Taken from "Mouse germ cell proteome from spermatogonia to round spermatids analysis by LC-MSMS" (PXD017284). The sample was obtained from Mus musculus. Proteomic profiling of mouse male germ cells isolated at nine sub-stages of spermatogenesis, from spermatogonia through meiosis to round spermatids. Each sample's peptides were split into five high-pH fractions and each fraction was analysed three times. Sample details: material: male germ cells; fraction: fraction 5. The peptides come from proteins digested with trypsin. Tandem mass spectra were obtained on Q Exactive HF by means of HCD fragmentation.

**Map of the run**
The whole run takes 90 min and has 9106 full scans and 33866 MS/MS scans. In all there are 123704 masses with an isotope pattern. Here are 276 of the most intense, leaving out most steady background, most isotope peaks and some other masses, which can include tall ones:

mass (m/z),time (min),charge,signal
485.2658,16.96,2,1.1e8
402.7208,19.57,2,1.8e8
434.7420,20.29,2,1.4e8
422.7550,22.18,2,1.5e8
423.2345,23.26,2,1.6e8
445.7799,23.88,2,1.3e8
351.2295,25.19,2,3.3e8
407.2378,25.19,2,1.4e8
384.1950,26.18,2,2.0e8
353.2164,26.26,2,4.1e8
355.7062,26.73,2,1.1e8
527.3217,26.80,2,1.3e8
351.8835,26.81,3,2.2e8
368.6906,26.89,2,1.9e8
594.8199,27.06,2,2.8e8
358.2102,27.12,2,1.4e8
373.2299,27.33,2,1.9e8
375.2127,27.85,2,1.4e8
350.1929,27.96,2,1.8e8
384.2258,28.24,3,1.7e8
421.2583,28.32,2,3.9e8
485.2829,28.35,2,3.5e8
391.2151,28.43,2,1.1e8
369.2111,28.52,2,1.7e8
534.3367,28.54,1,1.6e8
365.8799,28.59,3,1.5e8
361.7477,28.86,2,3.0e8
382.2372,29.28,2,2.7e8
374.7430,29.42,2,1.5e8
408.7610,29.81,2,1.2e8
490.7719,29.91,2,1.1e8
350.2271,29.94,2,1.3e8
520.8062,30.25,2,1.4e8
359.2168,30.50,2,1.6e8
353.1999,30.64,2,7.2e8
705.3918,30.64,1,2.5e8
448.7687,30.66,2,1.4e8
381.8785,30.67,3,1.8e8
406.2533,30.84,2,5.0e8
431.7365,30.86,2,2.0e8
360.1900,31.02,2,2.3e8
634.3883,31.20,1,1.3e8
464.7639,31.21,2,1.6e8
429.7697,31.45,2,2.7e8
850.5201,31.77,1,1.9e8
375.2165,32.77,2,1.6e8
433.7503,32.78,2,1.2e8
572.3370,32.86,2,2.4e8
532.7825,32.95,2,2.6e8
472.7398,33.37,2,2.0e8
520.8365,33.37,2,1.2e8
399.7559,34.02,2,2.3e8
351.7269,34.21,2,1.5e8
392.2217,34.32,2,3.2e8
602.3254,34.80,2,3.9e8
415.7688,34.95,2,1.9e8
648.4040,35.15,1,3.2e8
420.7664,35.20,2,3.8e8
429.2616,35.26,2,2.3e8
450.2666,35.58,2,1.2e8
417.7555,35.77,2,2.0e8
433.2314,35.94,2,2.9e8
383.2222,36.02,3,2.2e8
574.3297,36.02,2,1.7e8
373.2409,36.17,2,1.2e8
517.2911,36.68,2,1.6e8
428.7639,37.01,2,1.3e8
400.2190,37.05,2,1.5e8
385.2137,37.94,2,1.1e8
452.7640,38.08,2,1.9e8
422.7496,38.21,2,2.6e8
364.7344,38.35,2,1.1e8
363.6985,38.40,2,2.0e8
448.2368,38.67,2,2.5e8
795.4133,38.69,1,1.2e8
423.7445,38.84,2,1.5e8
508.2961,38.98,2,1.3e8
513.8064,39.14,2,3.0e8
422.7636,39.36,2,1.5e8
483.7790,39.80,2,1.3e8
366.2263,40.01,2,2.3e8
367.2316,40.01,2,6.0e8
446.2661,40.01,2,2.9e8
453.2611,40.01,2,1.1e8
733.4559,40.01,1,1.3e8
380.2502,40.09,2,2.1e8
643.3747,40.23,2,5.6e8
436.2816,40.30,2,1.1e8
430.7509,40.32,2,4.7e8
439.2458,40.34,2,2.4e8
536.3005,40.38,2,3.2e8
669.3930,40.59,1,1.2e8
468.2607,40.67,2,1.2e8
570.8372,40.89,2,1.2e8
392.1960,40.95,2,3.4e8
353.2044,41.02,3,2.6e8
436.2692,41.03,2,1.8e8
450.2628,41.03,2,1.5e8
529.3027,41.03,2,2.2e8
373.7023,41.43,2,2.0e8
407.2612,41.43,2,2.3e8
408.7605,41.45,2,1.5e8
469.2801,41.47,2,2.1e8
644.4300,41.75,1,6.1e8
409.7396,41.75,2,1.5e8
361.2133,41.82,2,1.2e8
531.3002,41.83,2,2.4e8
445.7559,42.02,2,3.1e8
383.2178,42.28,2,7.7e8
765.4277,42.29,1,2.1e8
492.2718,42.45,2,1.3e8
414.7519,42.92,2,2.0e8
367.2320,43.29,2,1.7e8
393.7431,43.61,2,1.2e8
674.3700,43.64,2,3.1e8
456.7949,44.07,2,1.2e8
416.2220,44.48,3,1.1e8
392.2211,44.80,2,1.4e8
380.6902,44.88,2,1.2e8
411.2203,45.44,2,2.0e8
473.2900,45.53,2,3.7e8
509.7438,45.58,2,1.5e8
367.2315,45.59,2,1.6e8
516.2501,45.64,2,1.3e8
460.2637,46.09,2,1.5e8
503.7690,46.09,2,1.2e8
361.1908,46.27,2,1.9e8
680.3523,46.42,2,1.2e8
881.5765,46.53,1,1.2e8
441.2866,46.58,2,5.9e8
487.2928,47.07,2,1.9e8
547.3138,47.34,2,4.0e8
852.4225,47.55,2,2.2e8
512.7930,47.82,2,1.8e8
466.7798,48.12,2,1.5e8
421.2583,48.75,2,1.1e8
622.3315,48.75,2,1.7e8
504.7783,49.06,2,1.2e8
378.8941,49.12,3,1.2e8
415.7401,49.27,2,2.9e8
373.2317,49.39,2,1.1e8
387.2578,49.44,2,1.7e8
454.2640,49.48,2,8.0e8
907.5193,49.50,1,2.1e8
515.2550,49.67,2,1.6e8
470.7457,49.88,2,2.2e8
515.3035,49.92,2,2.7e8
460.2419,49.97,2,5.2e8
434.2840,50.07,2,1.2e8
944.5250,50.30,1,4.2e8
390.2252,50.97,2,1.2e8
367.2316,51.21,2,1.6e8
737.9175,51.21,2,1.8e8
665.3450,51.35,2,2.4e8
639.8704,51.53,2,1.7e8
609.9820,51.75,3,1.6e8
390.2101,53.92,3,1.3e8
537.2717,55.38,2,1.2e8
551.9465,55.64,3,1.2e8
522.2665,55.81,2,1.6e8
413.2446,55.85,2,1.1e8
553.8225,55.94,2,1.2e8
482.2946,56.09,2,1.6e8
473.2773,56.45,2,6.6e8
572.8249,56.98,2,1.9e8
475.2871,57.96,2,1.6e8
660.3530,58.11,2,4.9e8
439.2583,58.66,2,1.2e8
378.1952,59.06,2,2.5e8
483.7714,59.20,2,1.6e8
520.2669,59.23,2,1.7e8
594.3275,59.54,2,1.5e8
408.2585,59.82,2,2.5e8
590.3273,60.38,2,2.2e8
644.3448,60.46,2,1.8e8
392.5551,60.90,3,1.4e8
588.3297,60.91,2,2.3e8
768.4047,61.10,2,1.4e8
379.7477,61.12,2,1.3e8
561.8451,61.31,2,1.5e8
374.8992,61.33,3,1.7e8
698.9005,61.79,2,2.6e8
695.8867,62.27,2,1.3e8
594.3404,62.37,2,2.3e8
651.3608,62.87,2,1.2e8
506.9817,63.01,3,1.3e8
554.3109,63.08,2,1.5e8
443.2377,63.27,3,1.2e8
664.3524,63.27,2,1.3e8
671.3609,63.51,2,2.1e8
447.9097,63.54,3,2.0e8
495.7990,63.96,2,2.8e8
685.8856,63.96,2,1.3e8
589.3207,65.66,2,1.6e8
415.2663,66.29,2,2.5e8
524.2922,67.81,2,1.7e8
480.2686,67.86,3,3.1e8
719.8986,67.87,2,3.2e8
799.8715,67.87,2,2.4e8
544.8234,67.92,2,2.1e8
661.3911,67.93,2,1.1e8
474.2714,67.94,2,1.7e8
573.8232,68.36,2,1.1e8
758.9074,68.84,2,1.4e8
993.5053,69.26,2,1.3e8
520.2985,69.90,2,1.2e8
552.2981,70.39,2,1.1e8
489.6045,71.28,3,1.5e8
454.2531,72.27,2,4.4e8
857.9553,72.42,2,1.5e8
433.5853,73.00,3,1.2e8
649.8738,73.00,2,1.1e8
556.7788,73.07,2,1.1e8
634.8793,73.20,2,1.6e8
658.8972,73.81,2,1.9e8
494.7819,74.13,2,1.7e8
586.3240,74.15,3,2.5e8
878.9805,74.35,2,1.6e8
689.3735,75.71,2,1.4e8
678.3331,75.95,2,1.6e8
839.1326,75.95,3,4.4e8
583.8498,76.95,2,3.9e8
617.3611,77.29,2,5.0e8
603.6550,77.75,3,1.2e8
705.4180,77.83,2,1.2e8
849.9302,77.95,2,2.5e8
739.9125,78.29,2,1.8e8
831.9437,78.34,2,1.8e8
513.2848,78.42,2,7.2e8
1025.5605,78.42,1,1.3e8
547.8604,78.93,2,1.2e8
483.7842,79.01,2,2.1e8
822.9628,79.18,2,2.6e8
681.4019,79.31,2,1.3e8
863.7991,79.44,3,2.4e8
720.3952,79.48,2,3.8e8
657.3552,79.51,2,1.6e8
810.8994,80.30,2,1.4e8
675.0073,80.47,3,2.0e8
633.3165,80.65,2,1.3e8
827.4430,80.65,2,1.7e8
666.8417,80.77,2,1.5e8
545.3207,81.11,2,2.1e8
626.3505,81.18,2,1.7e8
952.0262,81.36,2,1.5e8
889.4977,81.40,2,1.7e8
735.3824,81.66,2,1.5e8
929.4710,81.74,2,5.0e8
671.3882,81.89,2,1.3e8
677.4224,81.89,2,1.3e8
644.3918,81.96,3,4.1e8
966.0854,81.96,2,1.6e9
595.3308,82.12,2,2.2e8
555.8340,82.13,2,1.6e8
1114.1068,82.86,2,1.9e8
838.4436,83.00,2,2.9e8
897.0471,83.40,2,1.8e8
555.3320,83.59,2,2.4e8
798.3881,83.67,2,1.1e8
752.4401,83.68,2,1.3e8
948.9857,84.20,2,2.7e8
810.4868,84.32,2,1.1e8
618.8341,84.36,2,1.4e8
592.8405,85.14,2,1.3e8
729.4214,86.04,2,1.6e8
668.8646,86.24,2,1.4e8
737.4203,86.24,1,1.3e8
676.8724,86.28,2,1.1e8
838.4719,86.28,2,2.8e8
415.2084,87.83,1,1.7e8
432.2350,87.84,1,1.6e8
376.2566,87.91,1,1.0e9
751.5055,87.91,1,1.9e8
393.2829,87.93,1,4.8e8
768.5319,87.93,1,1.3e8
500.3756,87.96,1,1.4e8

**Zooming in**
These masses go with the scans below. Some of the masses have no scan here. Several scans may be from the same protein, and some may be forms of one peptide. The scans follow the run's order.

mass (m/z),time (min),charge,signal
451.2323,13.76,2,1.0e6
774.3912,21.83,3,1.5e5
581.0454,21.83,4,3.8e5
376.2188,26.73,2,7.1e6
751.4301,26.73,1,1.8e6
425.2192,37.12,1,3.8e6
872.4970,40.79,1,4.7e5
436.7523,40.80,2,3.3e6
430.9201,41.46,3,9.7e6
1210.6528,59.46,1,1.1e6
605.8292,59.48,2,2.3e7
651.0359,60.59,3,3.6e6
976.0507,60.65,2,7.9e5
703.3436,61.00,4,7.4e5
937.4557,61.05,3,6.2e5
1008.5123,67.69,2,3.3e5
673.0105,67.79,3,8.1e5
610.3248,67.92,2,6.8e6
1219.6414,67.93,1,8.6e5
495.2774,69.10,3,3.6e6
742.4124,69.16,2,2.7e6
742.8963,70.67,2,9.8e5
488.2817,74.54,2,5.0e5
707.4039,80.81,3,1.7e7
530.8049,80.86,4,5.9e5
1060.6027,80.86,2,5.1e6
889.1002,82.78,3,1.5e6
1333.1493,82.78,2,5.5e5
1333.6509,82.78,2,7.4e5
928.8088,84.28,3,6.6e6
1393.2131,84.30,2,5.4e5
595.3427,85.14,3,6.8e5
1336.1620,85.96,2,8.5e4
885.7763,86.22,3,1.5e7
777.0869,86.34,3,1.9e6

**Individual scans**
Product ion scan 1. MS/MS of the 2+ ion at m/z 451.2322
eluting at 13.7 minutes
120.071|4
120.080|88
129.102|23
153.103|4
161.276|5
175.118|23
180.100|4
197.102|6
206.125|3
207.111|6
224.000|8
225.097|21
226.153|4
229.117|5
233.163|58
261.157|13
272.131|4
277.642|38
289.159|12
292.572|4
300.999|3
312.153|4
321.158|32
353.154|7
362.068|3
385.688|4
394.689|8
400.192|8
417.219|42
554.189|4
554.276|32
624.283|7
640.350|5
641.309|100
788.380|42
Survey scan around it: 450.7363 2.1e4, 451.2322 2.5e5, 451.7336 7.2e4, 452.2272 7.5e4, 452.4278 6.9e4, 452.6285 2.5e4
Best candidate: IFSHQNR
Estimated probability: 0.99
Source protein: Ubiquitin-like modifier-activating enzyme 1 Y (Uba1y, P31254)
Peaks accounted for: 120.080 (Imm-F), 175.118 (y1), 197.102 (int. SH-CO), 225.097 (int. SH), 233.163 (a2), 261.157 (b2), 272.131 (y2-NH3), 277.642 (y4++), 289.159 (y2), 312.153 (y5-H2O++), 321.158 (y5++), 353.154 (int. SHQ), 385.688 (y6-H2O++), 394.689 (y6++), 400.192 (y3-NH3), 417.219 (y3), 554.276 (y4), 624.283 (y5-NH3), 641.309 (y5), 788.380 (y6)

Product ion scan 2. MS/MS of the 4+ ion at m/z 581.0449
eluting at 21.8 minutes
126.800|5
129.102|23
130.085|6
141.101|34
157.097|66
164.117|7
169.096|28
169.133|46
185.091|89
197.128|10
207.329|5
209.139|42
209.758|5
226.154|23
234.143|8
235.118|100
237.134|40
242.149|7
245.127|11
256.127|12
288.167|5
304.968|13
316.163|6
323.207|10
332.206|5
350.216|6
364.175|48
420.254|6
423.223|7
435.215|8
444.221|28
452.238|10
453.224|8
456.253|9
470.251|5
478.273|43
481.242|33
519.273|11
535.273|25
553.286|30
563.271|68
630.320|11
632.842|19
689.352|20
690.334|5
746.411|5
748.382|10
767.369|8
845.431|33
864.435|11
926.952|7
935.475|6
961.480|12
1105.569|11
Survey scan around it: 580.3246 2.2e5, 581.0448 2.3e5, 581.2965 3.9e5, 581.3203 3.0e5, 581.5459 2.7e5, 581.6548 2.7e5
Best candidate: SPAPVQSPRPQSQPPHSSPSPR
Estimated probability: 0.90
Source protein: Histone lysine acetyltransferase CREBBP (Crebbp, P45481)
Peaks accounted for: 157.097 (a2), 185.091 (b2), 256.127 (b3), 452.238 (b9-NH3++), 456.253 (y4), 481.242 (y9++), 563.271 (b6-NH3), 630.320 (y6), 689.352 (y19+++), 767.369 (y7), 864.435 (y8), 926.952 (y17-NH3++), 935.475 (y17++), 961.480 (y9)

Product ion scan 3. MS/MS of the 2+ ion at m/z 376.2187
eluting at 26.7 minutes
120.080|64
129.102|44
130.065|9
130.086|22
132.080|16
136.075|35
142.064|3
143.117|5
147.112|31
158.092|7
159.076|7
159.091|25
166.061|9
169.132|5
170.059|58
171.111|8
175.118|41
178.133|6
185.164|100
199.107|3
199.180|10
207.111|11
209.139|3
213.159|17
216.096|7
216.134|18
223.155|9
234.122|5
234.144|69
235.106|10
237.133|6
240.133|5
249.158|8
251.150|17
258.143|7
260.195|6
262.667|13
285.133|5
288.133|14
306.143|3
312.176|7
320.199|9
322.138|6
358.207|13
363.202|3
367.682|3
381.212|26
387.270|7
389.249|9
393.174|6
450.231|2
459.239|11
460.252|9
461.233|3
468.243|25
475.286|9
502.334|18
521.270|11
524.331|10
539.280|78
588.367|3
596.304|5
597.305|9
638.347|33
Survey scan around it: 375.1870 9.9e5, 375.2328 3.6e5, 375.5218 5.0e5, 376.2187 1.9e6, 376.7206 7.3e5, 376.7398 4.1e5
Best candidate: IVASFSK
Estimated probability: 0.99
Source protein: F-box only protein 21 (Fbxo21, Q8VDH1)
Peaks accounted for: 120.080 (Imm-F), 129.102 (y1-H2O), 130.086 (y1-NH3), 143.117 (int. VA-CO), 147.112 (y1), 159.076 (int. AS), 171.111 (int. VA), 185.164 (a2), 207.111 (int. SF-CO), 213.159 (b2), 216.134 (y2-H2O), 234.144 (y2), 235.106 (int. SF), 240.133 (int. VAS-H2O), 258.143 (int. VAS), 288.133 (int. ASF-H2O), 306.143 (int. ASF), 322.138 (int. SFS), 363.202 (y3-H2O), 381.212 (y3), 393.174 (int. ASFS), 450.231 (y4-H2O), 468.243 (y4), 521.270 (y5-H2O), 539.280 (y5), 638.347 (y6)

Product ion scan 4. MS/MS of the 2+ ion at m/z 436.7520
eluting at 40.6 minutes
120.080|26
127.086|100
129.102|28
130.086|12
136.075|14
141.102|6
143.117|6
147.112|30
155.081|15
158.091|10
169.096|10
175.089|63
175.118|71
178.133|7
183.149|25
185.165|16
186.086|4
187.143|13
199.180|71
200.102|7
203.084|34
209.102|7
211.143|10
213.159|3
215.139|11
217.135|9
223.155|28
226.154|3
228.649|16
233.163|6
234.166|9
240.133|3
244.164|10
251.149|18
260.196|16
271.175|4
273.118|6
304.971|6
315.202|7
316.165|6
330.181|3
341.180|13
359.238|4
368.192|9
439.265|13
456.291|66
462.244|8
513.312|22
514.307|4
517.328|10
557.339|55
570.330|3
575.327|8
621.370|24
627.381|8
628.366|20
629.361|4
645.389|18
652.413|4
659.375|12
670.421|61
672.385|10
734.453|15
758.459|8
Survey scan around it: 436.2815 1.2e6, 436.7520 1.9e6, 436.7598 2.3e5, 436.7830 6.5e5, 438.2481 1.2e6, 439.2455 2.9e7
Best candidate: AMITPALR
Estimated probability: 0.99
Source protein: S-adenosyl-L-methionine-dependent tRNA 4-demethylwyosine synthase TYW1 (Tyw1, Q8BJM7)
Peaks accounted for: 158.091 (y1-NH3), 175.089 (a2), 175.118 (y1), 203.084 (b2), 228.649 (y4++), 271.175 (y2-NH3), 316.165 (b3), 359.238 (y3), 439.265 (y4-NH3), 456.291 (y4), 557.339 (y5), 652.413 (y6-H2O), 670.421 (y6)

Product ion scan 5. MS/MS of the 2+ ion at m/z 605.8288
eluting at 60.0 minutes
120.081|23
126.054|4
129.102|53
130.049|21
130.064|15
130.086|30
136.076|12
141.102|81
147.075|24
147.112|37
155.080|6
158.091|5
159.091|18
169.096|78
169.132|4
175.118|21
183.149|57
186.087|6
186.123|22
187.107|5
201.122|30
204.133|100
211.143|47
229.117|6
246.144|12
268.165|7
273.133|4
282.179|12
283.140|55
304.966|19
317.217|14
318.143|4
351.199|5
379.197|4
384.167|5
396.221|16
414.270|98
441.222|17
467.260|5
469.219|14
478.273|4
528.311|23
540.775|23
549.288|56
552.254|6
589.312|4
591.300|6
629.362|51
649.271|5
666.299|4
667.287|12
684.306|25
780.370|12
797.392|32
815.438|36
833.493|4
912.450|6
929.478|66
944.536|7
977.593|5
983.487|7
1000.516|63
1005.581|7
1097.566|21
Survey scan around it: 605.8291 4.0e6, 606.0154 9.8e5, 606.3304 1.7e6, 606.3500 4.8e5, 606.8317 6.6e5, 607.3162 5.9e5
Best candidate: IPANWTNPLGK
Estimated probability: 0.99
Source protein: Tripeptidyl-peptidase 2 (Tpp2, Q64514)
Peaks accounted for: 129.102 (y1-H2O), 130.086 (y1-NH3), 141.102 (int. PA-CO), 147.112 (y1), 158.091 (int. AN-CO), 159.091 (Imm-W), 169.096 (int. PA), 183.149 (a2), 186.087 (int. AN), 186.123 (y2-H2O), 187.107 (y2-NH3), 204.133 (y2), 211.143 (b2), 268.165 (int. PLG), 282.179 (b3), 283.140 (int. PAN), 317.217 (y3), 379.197 (b4-NH3), 396.221 (b4), 414.270 (y4), 469.219 (int. PANW), 528.311 (y5), 540.775 (y10-NH3++), 549.288 (y10++), 629.362 (y6), 684.306 (int. PANWTN), 780.370 (b7-NH3), 797.392 (b7), 815.438 (y7), 912.450 (y8-NH3), 929.478 (y8), 983.487 (y9-NH3), 1000.516 (y9), 1097.566 (y10)

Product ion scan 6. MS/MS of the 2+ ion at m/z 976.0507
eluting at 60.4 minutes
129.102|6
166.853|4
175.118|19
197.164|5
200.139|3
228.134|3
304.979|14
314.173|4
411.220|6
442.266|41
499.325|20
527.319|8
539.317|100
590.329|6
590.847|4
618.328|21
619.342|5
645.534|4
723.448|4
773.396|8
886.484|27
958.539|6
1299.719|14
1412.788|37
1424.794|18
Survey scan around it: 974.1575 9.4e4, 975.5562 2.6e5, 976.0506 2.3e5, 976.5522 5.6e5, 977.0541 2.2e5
Best candidate: KADVIPVHYYLIPPPTK
Estimated probability: 0.90
Source protein: a variant or close relative of Tripeptidyl-peptidase 2 (Tpp2, Q64514)
Peaks accounted for: 129.102 (y1-H2O), 200.139 (b2), 442.266 (y4), 499.325 (a5), 527.319 (b5), 539.317 (y5), 723.448 (b7), 773.396 (int. PVHYYL), 1299.719 (b11), 1412.788 (b12), 1424.794 (y12)

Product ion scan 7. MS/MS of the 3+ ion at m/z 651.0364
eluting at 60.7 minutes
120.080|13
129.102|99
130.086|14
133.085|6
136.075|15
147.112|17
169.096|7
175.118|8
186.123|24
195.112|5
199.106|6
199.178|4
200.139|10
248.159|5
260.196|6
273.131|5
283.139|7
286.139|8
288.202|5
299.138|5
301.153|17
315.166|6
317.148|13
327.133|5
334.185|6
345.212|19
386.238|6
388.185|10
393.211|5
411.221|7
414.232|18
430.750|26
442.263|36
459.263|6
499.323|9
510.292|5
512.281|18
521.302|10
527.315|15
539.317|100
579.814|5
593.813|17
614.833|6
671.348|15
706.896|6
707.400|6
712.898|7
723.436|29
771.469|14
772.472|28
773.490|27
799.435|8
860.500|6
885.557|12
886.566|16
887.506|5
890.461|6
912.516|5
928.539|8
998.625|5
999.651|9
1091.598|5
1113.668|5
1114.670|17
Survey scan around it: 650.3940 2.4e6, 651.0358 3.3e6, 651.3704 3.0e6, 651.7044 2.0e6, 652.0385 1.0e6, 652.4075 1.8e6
Same neutral mass as scan 6, at another charge and at about the same time. The peaks in common include that scan's b2, b5, b7, y4 and y5.
Best candidate: KADVIPVHYYLIPPPTK
Estimated probability: 0.99
Source protein: a variant or close relative of Tripeptidyl-peptidase 2 (Tpp2, Q64514)
Peaks accounted for: 129.102 (y1-H2O), 130.086 (y1-NH3), 136.075 (Imm-Y), 147.112 (y1), 195.112 (int. PP), 199.106 (b4-NH3++), 200.139 (b2), 248.159 (y2), 286.139 (int. ADV), 299.138 (int. YY-CO), 315.166 (b3), 327.133 (int. YY), 334.185 (int. PVH), 345.212 (y3), 386.238 (a4), 393.211 (int. PPPT), 414.232 (b4), 430.750 (b8++), 442.263 (y4), 499.323 (a5), 510.292 (b5-NH3), 512.281 (b9++), 521.302 (y5-H2O), 527.315 (b5), 539.317 (y5), 593.813 (b10++), 614.833 (y10++), 706.896 (b12++), 707.400 (b12++ 13C), 712.898 (y12++), 723.436 (b7), 860.500 (b8), 928.539 (y8), 1091.598 (y9)

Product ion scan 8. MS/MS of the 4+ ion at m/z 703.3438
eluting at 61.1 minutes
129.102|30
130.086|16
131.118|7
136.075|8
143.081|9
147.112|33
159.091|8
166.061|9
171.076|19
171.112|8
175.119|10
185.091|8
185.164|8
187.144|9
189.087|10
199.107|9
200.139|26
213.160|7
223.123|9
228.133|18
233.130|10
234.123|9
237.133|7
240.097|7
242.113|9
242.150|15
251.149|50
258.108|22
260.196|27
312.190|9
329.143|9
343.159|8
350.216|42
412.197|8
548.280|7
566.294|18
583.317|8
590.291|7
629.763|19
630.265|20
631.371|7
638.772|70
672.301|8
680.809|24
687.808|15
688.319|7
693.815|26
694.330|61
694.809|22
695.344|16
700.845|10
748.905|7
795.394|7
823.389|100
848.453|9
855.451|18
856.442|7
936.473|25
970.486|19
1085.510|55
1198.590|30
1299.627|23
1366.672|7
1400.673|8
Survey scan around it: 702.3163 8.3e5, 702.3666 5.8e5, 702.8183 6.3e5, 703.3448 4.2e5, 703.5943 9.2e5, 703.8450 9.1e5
Best candidate: IHVSEQELQSTSATTIDDSHLEELK
Estimated probability: 0.99
Source protein: Ubiquitin-like modifier-activating enzyme 1 Y (Uba1y, P31254)
Peaks accounted for: 129.102 (y1-H2O), 130.086 (y1-NH3), 147.112 (y1), 171.076 (int. ST-H2O), 189.087 (int. ST), 237.133 (int. HV), 240.097 (int. EQ-H2O), 242.150 (int. LQ), 251.149 (b2), 258.108 (int. EQ), 260.196 (y2), 350.216 (b3), 412.197 (b7++), 548.280 (b5-H2O), 566.294 (b5), 631.371 (y5), 700.845 (y12++), 795.394 (a7), 823.389 (b7), 855.451 (y7), 936.473 (b8), 970.486 (y8), 1085.510 (y9), 1198.590 (y10), 1299.627 (y11), 1400.673 (y12)

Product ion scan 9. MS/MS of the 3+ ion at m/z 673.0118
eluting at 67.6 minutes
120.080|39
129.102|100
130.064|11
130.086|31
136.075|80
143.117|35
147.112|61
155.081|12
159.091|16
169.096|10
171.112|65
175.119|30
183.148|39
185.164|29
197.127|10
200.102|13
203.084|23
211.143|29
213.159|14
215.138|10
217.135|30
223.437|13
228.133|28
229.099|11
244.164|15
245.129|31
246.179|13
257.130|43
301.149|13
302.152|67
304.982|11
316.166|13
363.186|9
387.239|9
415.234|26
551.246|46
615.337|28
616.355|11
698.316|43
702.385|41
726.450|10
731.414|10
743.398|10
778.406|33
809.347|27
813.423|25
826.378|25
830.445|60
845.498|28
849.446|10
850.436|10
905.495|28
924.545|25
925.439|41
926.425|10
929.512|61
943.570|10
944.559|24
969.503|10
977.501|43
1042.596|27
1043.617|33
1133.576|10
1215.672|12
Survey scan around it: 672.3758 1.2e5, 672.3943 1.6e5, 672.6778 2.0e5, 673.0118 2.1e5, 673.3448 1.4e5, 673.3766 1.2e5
Best candidate: KVTQSAYAQIVQFGMSEK via the M+2 peak
Estimated probability: 0.99
Source protein: Mitochondrial inner membrane m-AAA protease component AFG3L1 (Afg3l1, Q920A7)
Peaks accounted for: 120.080 (Imm-F), 129.102 (y1-H2O), 130.086 (y1-NH3), 136.075 (Imm-Y), 147.112 (y1), 211.143 (b2-NH3), 363.186 (y3), 551.246 (y5), 615.337 (b6), 698.316 (y6), 778.406 (b7), 809.347 (y7-NH3), 826.378 (y7), 849.446 (b8), 925.439 (y8), 977.501 (b9)

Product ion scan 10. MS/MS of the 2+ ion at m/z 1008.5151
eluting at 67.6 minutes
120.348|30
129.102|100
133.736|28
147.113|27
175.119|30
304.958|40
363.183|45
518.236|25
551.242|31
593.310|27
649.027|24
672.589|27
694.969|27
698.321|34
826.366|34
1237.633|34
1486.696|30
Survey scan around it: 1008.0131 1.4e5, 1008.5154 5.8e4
Best candidate: KVTQSAYAQIVQFGMSEK via the M+1 peak
Estimated probability: 0.90
Source protein: Mitochondrial inner membrane m-AAA protease component AFG3L1 (Afg3l1, Q920A7)
Peaks accounted for: 129.102 (y1-H2O), 147.113 (y1), 363.183 (y3), 551.242 (y5), 698.321 (y6), 826.366 (y7), 1237.633 (y11)

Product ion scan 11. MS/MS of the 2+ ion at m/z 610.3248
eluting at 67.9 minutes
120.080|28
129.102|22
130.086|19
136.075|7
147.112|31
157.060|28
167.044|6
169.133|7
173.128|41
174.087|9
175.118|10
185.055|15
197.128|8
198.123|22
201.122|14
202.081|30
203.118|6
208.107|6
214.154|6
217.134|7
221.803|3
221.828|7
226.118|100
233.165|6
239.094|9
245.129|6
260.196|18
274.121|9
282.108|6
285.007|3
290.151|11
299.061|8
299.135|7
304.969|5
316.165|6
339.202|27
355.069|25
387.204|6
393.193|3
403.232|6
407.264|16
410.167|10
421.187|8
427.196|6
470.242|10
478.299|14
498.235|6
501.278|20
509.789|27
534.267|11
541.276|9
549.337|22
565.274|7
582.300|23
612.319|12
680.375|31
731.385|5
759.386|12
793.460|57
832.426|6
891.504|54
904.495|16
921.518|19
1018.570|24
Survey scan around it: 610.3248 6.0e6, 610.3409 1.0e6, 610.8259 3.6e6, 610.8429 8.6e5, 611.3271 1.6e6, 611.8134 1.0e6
Best candidate: SNPQLMAAFIK
Estimated probability: 0.99
Source protein: Histone lysine acetyltransferase CREBBP (Crebbp, P45481)
Peaks accounted for: 120.080 (Imm-F), 129.102 (y1-H2O), 130.086 (y1-NH3), 147.112 (y1), 174.087 (a2), 185.055 (b2-NH3), 198.123 (int. PQ-CO), 202.081 (b2), 217.134 (int. LM-CO), 226.118 (int. PQ), 245.129 (int. LM), 260.196 (y2), 274.121 (int. MAA), 282.108 (b3-NH3), 290.151 (int. AAF), 299.135 (b3), 316.165 (int. LMA), 339.202 (int. PQL), 387.204 (int. LMAA), 403.232 (int. AAFI), 407.264 (y3), 410.167 (b4-NH3), 421.187 (int. MAAF), 427.196 (b4), 470.242 (int. PQLM), 478.299 (y4), 501.278 (y9-NH3++), 509.789 (y9++), 541.276 (int. PQLMA), 549.337 (y5), 612.319 (int. PQLMAA), 680.375 (y6), 793.460 (y7), 904.495 (y8-NH3), 921.518 (y8), 1018.570 (y9)

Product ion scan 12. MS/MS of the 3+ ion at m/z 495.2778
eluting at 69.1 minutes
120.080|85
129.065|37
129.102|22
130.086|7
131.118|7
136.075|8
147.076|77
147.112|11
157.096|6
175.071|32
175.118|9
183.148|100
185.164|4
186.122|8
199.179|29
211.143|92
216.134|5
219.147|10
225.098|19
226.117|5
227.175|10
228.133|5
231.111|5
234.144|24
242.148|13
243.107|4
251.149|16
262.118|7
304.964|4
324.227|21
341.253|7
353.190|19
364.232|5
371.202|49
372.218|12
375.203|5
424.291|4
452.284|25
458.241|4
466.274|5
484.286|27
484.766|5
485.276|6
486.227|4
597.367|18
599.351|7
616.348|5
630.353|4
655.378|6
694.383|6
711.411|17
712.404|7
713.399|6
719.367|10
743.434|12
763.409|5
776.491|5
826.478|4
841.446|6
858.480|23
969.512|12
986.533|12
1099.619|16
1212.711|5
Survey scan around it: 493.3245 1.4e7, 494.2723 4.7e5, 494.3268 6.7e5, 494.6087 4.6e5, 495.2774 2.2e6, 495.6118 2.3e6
Best candidate: SSPLIQFNLLHSK
Estimated probability: 0.99
Source protein: AP-2 complex subunit alpha-2 (Ap2a2, P17427)
Peaks accounted for: 120.080 (Imm-F), 129.102 (y1-H2O), 130.086 (y1-NH3), 147.076 (a2), 147.112 (y1), 175.071 (b2), 183.148 (int. PL-CO), 199.179 (int. LI-CO), 211.143 (int. PL), 216.134 (y2-H2O), 225.098 (int. HS), 227.175 (int. LI), 228.133 (int. NL), 234.144 (y2), 242.148 (int. IQ), 251.149 (int. LH), 262.118 (int. FN), 324.227 (int. PLI), 353.190 (y3-H2O), 364.232 (int. LLH), 371.202 (y3), 375.203 (int. FNL), 452.284 (int. PLIQ), 466.274 (y4-H2O), 484.286 (y4), 484.766 (y8-H2O++), 597.367 (y5), 599.351 (int. PLIQF), 655.378 (y11++), 694.383 (y6-NH3), 711.411 (y6), 713.399 (int. PLIQFN), 841.446 (y7-NH3), 858.480 (y7), 969.512 (y8-NH3), 986.533 (y8), 1099.619 (y9), 1212.711 (y10)

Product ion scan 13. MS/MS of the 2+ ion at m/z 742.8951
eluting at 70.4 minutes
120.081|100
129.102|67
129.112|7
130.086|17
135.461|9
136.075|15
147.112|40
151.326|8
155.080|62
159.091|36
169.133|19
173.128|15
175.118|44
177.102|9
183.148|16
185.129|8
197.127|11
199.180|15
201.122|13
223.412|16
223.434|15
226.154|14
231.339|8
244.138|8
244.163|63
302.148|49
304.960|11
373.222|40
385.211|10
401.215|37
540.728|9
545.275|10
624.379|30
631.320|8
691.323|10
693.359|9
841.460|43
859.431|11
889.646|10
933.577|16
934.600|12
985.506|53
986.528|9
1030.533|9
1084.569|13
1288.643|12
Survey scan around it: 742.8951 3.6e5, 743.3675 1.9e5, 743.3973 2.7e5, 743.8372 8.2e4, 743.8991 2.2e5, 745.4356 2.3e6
Best candidate: VPGFVGSPLAAMNPK
Estimated probability: 0.99
Source protein: Protein PAT1 homolog 1 (Patl1, Q3TC46)
Peaks accounted for: 120.081 (Imm-F), 129.102 (y1-H2O), 130.086 (y1-NH3), 147.112 (y1), 155.080 (int. PG), 169.133 (a2), 185.129 (int. LA), 197.127 (b2), 226.154 (a3), 244.163 (y2), 302.148 (int. PGF), 373.222 (a4), 401.215 (b4), 631.320 (y6), 693.359 (y14++), 841.460 (y8), 985.506 (y10), 1084.569 (y11)

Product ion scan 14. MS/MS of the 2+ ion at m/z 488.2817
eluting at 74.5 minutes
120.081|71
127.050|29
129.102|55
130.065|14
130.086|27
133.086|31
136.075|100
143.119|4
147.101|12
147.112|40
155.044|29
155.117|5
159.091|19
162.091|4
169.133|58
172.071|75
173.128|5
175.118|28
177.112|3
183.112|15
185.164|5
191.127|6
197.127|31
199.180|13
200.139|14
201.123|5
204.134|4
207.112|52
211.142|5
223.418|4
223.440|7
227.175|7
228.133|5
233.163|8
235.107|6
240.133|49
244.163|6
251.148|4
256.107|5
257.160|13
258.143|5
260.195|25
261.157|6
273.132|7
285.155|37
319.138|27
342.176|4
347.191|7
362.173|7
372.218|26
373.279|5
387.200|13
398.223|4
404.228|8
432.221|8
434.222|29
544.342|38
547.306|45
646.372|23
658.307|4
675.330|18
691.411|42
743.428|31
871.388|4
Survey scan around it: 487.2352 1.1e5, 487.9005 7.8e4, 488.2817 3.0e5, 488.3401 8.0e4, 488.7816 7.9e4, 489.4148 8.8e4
Best candidate: GNIFGNLLK
Estimated probability: 0.99
Source protein: ADP-ribosylation factor 3 (Arf3, P61205)
Peaks accounted for: 120.081 (Imm-F), 129.102 (y1-H2O), 130.086 (y1-NH3), 147.112 (y1), 155.044 (b2-NH3), 172.071 (b2), 244.163 (y4++), 257.160 (a3), 260.195 (y2), 285.155 (b3), 319.138 (int. FGN), 373.279 (y3), 404.228 (a4), 432.221 (b4), 544.342 (y5), 691.411 (y6)

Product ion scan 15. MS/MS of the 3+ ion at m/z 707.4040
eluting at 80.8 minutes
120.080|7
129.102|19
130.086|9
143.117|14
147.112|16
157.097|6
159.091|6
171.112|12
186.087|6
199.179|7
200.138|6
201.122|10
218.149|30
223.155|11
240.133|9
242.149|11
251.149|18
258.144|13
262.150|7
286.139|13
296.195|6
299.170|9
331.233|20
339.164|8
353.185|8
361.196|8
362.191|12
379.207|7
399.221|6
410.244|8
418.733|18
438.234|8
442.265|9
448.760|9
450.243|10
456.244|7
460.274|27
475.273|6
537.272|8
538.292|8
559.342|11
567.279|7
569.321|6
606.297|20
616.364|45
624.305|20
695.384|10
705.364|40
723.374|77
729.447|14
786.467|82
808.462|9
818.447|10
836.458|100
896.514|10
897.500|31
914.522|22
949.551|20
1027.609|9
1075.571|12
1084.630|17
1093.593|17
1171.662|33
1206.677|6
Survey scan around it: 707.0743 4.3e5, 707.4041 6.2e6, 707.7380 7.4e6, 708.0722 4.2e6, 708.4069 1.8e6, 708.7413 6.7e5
Best candidate: HLQASSVLISGLQGLGVEIAK
Estimated probability: 0.99
Source protein: Ubiquitin-like modifier-activating enzyme 1 Y (Uba1y, P31254)
Peaks accounted for: 129.102 (y1-H2O), 130.086 (y1-NH3), 143.117 (int. GL-CO), 147.112 (y1), 157.097 (int. GV), 171.112 (int. GL), 186.087 (int. QG), 200.138 (y2-H2O), 201.122 (y2-NH3), 218.149 (y2), 223.155 (a2), 240.133 (int. ISG-H2O), 242.149 (int. LQ), 251.149 (b2), 258.144 (int. ISG), 286.139 (int. GVE), 299.170 (int. GLQ), 331.233 (y3), 353.185 (b7-H2O++), 361.196 (b3-H2O), 362.191 (b7++), 379.207 (b3), 399.221 (int. LGVE), 418.733 (b8++), 442.265 (y4-H2O), 448.760 (y9-H2O++), 450.243 (b4), 460.274 (y4), 475.273 (b9++), 537.272 (b5), 538.292 (b11-H2O++), 559.342 (y5), 606.297 (b6-H2O), 616.364 (y6), 624.305 (b6), 695.384 (a7), 705.364 (b7-H2O), 723.374 (b7), 729.447 (y7), 786.467 (y8), 808.462 (a8), 818.447 (b8-H2O), 836.458 (b8), 896.514 (y9-H2O), 897.500 (y9-NH3), 914.522 (y9), 1027.609 (y10), 1084.630 (y11), 1093.593 (b11), 1171.662 (y12), 1206.677 (b12)

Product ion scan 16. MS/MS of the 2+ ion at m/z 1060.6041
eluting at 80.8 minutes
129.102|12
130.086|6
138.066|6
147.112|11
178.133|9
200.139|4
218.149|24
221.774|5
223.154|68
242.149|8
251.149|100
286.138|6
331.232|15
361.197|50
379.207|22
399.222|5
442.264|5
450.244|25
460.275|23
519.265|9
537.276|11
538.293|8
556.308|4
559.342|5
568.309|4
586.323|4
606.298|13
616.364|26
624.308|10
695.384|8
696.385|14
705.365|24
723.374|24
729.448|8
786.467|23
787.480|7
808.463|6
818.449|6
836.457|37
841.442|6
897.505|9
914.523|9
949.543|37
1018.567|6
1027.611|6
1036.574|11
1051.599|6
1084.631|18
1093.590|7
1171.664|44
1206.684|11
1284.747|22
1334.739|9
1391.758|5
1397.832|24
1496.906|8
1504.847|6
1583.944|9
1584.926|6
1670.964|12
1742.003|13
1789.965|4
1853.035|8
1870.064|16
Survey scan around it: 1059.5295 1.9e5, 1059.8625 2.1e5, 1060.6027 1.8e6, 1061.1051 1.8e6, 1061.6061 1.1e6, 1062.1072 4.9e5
The same neutral mass as scan 15, in a different charge state and at about the same time. Shared peaks include that scan's y5, y6, y7, y8, y9, y10, y11 and y12.
Best candidate: HLQASSVLISGLQGLGVEIAK
Estimated probability: 0.99
Source protein: Ubiquitin-like modifier-activating enzyme 1 Y (Uba1y, P31254)
Peaks accounted for: 129.102 (y1-H2O), 130.086 (y1-NH3), 147.112 (y1), 200.139 (y2-H2O), 218.149 (y2), 223.154 (a2), 242.149 (int. LQ), 251.149 (b2), 286.138 (int. GVE), 331.232 (y3), 361.197 (b3-H2O), 379.207 (b3), 399.222 (int. LGVE), 442.264 (y4-H2O), 450.244 (b4), 460.275 (y4), 519.265 (b5-H2O), 537.276 (b5), 538.293 (b11-H2O++), 559.342 (y5), 606.298 (b6-H2O), 616.364 (y6), 624.308 (b6), 695.384 (a7), 696.385 (b14++), 705.365 (b7-H2O), 723.374 (b7), 729.448 (y7), 786.467 (y8), 808.463 (a8), 818.449 (b8-H2O), 836.457 (b8), 897.505 (y9-NH3), 914.523 (y9), 949.543 (b9), 1018.567 (b10-H2O), 1027.611 (y10), 1036.574 (b10), 1051.599 (p-H2O++), 1084.631 (y11), 1093.590 (b11), 1171.664 (y12), 1206.684 (b12), 1284.747 (y13), 1334.739 (b13), 1391.758 (b14), 1397.832 (y14), 1496.906 (y15), 1504.847 (b15), 1583.944 (y16), 1670.964 (y17), 1742.003 (y18), 1789.965 (b18), 1853.035 (y19-NH3), 1870.064 (y19)

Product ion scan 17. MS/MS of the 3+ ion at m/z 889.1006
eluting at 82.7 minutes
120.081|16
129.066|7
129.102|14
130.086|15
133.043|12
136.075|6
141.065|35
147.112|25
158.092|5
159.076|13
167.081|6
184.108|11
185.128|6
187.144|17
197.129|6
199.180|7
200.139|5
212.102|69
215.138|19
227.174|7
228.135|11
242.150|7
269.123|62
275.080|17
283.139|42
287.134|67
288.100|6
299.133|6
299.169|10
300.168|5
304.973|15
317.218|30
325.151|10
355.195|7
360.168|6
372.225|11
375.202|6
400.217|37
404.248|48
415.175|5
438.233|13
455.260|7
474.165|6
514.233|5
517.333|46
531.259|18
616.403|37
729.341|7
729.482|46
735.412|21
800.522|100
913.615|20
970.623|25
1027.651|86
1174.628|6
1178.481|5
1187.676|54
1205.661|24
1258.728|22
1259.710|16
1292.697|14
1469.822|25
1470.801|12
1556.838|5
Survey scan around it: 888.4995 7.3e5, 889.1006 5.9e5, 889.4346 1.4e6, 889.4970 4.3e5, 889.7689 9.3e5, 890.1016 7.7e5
Best candidate: GTQLMN(+0.98)GTSMSSPNAC(+57.02)GGIALVLSGLK
Estimated probability: 0.90
Source protein: Tripeptidyl-peptidase 2 (Tpp2, Q64514)
Peaks accounted for: 129.102 (y1-H2O), 130.086 (y1-NH3), 133.043 (Imm-C(cam)), 141.065 (b2-H2O), 147.112 (y1), 159.076 (b2), 184.108 (int. PN-CO), 185.128 (int. IA), 212.102 (int. PN), 228.135 (int. GGI), 242.150 (int. QL), 269.123 (b3-H2O), 275.080 (int. C(+57.02)GG), 283.139 (int. PNA), 287.134 (b3), 299.133 (int. SPN), 299.169 (int. GGIA), 317.218 (y3), 372.225 (a4), 400.217 (b4), 404.248 (y4), 514.233 (b5-NH3), 517.333 (y5), 531.259 (b5), 616.403 (y6), 729.482 (y7), 735.412 (y15++), 800.522 (y8), 913.615 (y9), 970.623 (y10), 1027.651 (y11), 1178.481 (b12-H2O), 1187.676 (y12), 1258.728 (y13), 1469.822 (y15), 1556.838 (y16)

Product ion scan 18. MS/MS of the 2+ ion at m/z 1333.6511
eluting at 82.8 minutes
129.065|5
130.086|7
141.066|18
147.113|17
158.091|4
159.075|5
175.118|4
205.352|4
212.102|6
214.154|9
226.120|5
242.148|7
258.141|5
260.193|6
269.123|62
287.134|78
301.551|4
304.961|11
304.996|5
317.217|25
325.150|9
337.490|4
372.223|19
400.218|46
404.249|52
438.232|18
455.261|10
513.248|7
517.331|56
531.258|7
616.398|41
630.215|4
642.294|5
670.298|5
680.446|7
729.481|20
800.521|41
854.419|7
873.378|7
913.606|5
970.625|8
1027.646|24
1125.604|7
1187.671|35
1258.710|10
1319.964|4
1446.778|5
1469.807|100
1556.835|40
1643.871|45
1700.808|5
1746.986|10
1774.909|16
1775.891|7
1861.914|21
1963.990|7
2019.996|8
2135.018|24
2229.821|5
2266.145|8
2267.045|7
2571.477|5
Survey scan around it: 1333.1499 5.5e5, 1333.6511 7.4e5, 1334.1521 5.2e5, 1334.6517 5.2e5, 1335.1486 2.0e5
Best candidate: GTQLMN(+0.98)GTSMSSPNAC(+57.02)GGIALVLSGLK via the M+1 peak
Estimated probability: 0.90
Source protein: Tripeptidyl-peptidase 2 (Tpp2, Q64514)
Peaks accounted for: 130.086 (y1-NH3), 141.066 (b2-H2O), 147.113 (y1), 159.075 (b2), 212.102 (int. PN), 214.154 (int. QL-CO), 242.148 (int. QL), 260.193 (y2), 269.123 (b3-H2O), 287.134 (b3), 317.217 (y3), 372.223 (a4), 400.218 (b4), 404.249 (y4), 513.248 (b5-H2O), 517.331 (y5), 531.258 (b5), 616.398 (y6), 729.481 (y7), 800.521 (y8), 873.378 (b9-H2O), 913.606 (y9), 970.625 (y10), 1027.646 (y11), 1187.671 (y12), 1258.710 (y13), 1469.807 (y15), 1556.835 (y16), 1643.871 (y17), 1774.909 (y18), 1861.914 (y19), 2019.996 (y21), 2135.018 (y22)

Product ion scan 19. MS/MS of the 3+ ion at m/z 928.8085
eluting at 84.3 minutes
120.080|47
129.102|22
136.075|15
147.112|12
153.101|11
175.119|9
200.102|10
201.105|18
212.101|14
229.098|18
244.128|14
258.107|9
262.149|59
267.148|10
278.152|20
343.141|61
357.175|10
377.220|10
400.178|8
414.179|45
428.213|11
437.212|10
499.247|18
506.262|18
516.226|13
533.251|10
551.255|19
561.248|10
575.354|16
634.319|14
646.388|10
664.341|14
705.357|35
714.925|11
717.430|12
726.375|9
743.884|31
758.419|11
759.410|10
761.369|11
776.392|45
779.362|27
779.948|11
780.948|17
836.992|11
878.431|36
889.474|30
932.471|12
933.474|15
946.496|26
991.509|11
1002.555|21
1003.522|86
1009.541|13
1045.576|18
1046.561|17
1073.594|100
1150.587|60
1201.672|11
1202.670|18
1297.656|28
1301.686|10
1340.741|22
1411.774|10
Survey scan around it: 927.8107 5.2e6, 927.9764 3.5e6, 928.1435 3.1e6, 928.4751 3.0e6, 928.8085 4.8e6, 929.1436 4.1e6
Best candidate: KLAYVAAGDLAPMNAFFGGLAAQEVMK via the M+1 peak
Estimated probability: 0.99
Source protein: Ubiquitin-like modifier-activating enzyme 1 Y (Uba1y, P31254)
Peaks accounted for: 120.080 (Imm-F), 129.102 (y1-H2O), 136.075 (Imm-Y), 147.112 (y1), 200.102 (int. AQ), 201.105 (int. PM-CO), 229.098 (int. PM), 258.107 (int. QE), 278.152 (y2), 343.141 (int. PMN), 357.175 (int. QEV), 377.220 (y3), 400.178 (int. AAQE), 414.179 (int. APMN), 428.213 (int. AQEV), 506.262 (y4), 561.248 (int. PMNAF), 575.354 (b5), 634.319 (y5), 646.388 (b6), 705.357 (y6), 717.430 (b7), 743.884 (b15++), 776.392 (y7), 889.474 (b9), 946.496 (y9), 1002.555 (b10), 1003.522 (y10), 1073.594 (b11), 1150.587 (y11), 1297.656 (y12), 1301.686 (b13)

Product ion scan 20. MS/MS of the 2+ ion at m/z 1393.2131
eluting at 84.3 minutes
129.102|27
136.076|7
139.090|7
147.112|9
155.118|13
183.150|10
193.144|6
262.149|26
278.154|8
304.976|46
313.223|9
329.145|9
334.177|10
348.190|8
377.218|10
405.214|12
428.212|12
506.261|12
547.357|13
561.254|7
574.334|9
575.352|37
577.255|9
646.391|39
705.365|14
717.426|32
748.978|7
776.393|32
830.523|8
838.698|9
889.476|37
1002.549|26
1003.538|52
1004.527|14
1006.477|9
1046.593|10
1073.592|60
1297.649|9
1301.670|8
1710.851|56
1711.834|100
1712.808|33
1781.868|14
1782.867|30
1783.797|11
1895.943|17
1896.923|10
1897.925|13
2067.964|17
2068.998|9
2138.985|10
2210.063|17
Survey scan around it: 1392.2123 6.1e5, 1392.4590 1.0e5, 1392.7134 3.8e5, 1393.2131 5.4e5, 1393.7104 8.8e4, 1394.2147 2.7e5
Best candidate: KLAYVAAGDLAPMNAFFGGLAAQEVMK via the M+2 peak
Estimated probability: 0.90
Could also be: KLAYVAAGDLAPMN(+0.98)AFFGGLAAQEVMK via the M+1 peak [0.10]
Either deamidation, or the instrument picked a heavier isotope.
Source protein: Ubiquitin-like modifier-activating enzyme 1 Y (Uba1y, P31254)
Fragments explained for the leading candidate: 129.102 (y1-H2O), 136.076 (Imm-Y), 147.112 (y1), 278.154 (y2), 313.223 (b3), 329.145 (int. AQE), 334.177 (int. AYV), 348.190 (int. LAY), 377.218 (y3), 405.214 (int. AYVA), 428.212 (int. AQEV), 506.261 (y4), 547.357 (a5), 575.352 (b5), 646.391 (b6), 705.365 (y6), 717.426 (b7), 776.393 (y7), 889.476 (b9), 1002.549 (b10), 1003.538 (y10), 1004.527 (b20++), 1073.592 (b11), 1297.649 (y12), 1301.670 (b13), 1710.851 (y16), 1781.868 (y17), 1782.867 (y17 13C)

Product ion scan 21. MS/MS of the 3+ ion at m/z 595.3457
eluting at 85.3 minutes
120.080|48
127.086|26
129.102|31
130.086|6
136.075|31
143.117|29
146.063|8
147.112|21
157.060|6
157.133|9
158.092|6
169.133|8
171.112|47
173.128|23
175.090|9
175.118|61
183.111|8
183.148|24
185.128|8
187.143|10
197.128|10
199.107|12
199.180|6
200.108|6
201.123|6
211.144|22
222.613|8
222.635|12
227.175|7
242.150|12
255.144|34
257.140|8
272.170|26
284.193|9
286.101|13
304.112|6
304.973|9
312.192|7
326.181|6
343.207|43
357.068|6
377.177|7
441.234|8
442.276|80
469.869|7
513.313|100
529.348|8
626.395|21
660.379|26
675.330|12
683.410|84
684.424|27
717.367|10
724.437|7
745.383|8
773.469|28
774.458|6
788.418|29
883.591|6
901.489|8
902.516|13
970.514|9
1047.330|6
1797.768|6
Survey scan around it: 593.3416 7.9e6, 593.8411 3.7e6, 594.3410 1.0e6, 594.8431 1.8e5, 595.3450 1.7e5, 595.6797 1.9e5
Best candidate: LPITEYALSLGLAVAPR
Estimated probability: 0.99
Source protein: Probable ATP-dependent RNA helicase DDX10 (Ddx10, Q80Y44)
Peaks accounted for: 136.075 (Imm-Y), 143.117 (int. LG-CO), 157.133 (int. AL-CO), 158.092 (y1-NH3), 171.112 (int. LG), 173.128 (int. LS-CO), 175.118 (y1), 183.111 (int. LS-H2O), 183.148 (a2), 185.128 (int. AL), 201.123 (int. LS), 211.144 (b2), 242.150 (int. GLA), 255.144 (y2-NH3), 272.170 (y2), 284.193 (int. LGL), 312.192 (int. PIT), 326.181 (y3-NH3), 343.207 (y3), 441.234 (int. PITE), 442.276 (y4), 513.313 (y5), 626.395 (y6), 675.330 (int. PITEYA), 683.410 (y7), 788.418 (b7), 901.489 (b8), 970.514 (b9-H2O)

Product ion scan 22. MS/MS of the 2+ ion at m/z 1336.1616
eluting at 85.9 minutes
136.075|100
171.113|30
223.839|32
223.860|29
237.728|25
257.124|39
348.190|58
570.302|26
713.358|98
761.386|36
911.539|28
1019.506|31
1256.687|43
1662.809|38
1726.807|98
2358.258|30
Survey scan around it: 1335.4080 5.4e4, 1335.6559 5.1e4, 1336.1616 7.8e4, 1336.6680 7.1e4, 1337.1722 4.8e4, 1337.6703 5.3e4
Best candidate: LAYVAAGDLAPMNAFFGGLAAQEVM(+15.99)K
Estimated probability: 0.55
Source protein: Ubiquitin-like modifier-activating enzyme 1 Y (Uba1y, P31254), if the peptide is right
Peaks accounted for: 136.075 (Imm-Y), 171.113 (int. VA), 348.190 (b3), 761.386 (b8), 1019.506 (y10), 1726.807 (y16)

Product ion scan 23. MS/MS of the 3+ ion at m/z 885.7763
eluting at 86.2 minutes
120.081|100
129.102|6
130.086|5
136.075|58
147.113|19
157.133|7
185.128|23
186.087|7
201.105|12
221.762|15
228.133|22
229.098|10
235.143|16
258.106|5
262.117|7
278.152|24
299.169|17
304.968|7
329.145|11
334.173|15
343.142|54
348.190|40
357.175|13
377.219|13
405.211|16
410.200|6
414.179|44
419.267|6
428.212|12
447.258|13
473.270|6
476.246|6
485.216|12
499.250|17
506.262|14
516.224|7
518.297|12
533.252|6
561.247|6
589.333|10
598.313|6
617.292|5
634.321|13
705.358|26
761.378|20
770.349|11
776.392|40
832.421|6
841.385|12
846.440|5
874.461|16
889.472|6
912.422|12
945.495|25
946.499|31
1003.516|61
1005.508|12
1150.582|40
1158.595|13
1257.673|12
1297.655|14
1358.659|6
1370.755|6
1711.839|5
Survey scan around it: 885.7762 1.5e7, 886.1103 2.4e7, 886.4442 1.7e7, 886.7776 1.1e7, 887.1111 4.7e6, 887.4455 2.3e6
Best candidate: LAYVAAGDLAPMNAFFGGLAAQEVMK
Estimated probability: 0.99
Source protein: Ubiquitin-like modifier-activating enzyme 1 Y (Uba1y, P31254)
Peaks accounted for: 120.081 (Imm-F), 129.102 (y1-H2O), 130.086 (y1-NH3), 136.075 (Imm-Y), 147.113 (y1), 157.133 (a2), 185.128 (b2), 186.087 (int. NA), 201.105 (int. PM-CO), 228.133 (int. GGL), 229.098 (int. PM), 258.106 (int. QE), 262.117 (int. FGG), 278.152 (y2), 299.169 (int. VAAG), 329.145 (int. AQE), 334.173 (int. AYV), 343.142 (int. PMN), 348.190 (b3), 357.175 (int. QEV), 377.219 (y3), 405.211 (int. AYVA), 414.179 (int. APMN), 428.212 (int. AQEV), 447.258 (b4), 506.262 (y4), 518.297 (b5), 561.247 (int. PMNAF), 589.333 (b6), 617.292 (y5-NH3), 634.321 (y5), 705.358 (y6), 761.378 (b8), 776.392 (y7), 874.461 (b9), 889.472 (y8), 945.495 (b10), 946.499 (y9), 1003.516 (y10), 1150.582 (y11), 1297.655 (y12), 1358.659 (b14)

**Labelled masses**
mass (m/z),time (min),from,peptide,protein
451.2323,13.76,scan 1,IFSHQNR,Uba1y
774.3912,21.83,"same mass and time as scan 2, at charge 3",SPAPVQSPRPQSQPPHSSPSPR,Crebbp
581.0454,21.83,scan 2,SPAPVQSPRPQSQPPHSSPSPR,Crebbp
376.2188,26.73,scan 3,IVASFSK,Fbxo21
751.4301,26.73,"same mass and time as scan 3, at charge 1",IVASFSK,Fbxo21
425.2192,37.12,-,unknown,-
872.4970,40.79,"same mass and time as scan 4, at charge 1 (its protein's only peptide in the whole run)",AMITPALR,Tyw1 (rests on one peptide)
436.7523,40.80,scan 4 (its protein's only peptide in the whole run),AMITPALR,Tyw1 (rests on one peptide)
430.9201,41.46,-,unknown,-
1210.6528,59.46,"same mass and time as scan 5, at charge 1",IPANWTNPLGK,Tpp2
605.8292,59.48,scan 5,IPANWTNPLGK,Tpp2
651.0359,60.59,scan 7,KADVIPVHYYLIPPPTK,a variant or close relative of Tpp2
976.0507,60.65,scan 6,KADVIPVHYYLIPPPTK,a variant or close relative of Tpp2
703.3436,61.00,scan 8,IHVSEQELQSTSATTIDDSHLEELK,Uba1y
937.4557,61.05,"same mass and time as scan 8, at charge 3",IHVSEQELQSTSATTIDDSHLEELK,Uba1y
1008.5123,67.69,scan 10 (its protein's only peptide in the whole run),KVTQSAYAQIVQFGMSEK via the M+1 peak,Afg3l1 (rests on one peptide)
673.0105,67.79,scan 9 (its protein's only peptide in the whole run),KVTQSAYAQIVQFGMSEK via the M+2 peak,Afg3l1 (rests on one peptide)
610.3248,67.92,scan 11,SNPQLMAAFIK,Crebbp
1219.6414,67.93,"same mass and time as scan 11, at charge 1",SNPQLMAAFIK,Crebbp
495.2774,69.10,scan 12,SSPLIQFNLLHSK,Ap2a2
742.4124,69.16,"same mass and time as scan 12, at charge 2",SSPLIQFNLLHSK,Ap2a2
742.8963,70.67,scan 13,VPGFVGSPLAAMNPK,Patl1
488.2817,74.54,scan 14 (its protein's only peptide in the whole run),GNIFGNLLK,Arf3 (rests on one peptide)
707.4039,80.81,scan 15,HLQASSVLISGLQGLGVEIAK,Uba1y
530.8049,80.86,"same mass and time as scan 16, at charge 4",HLQASSVLISGLQGLGVEIAK,Uba1y
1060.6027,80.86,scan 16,HLQASSVLISGLQGLGVEIAK,Uba1y
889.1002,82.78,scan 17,GTQLMN(+0.98)GTSMSSPNAC(+57.02)GGIALVLSGLK,Tpp2
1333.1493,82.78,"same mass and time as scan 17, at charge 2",GTQLMN(+0.98)GTSMSSPNAC(+57.02)GGIALVLSGLK,Tpp2
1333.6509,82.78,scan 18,GTQLMN(+0.98)GTSMSSPNAC(+57.02)GGIALVLSGLK via the M+1 peak,Tpp2
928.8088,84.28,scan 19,KLAYVAAGDLAPMNAFFGGLAAQEVMK via the M+1 peak,Uba1y
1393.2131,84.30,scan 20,KLAYVAAGDLAPMNAFFGGLAAQEVMK via the M+2 peak,Uba1y
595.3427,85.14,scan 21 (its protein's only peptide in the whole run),LPITEYALSLGLAVAPR,Ddx10 (rests on one peptide)
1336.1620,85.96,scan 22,LAYVAAGDLAPMNAFFGGLAAQEVM(+15.99)K (uncertain),"Uba1y, if the peptide is right"
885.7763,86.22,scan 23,LAYVAAGDLAPMNAFFGGLAAQEVMK,Uba1y
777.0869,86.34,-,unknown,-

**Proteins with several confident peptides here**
- Scans 1, 8, 15, 16, 19, 20 and 23: 5 peptides of Ubiquitin-like modifier-activating enzyme 1 Y (Uba1y, P31254). These scans cover residues 68-88, 384-410, 544-550 and 806-830 of its 1058 residues. Scan 22 may belong here too.
- Scans 2 and 11: 2 peptides of Histone lysine acetyltransferase CREBBP (Crebbp, P45481). These scans cover residues 2093-2103 and 2344-2365 of its 2441 residues.
- Scans 5, 6, 7, 17 and 18: 3 peptides of Tripeptidyl-peptidase 2 (Tpp2, Q64514) or of its close relatives.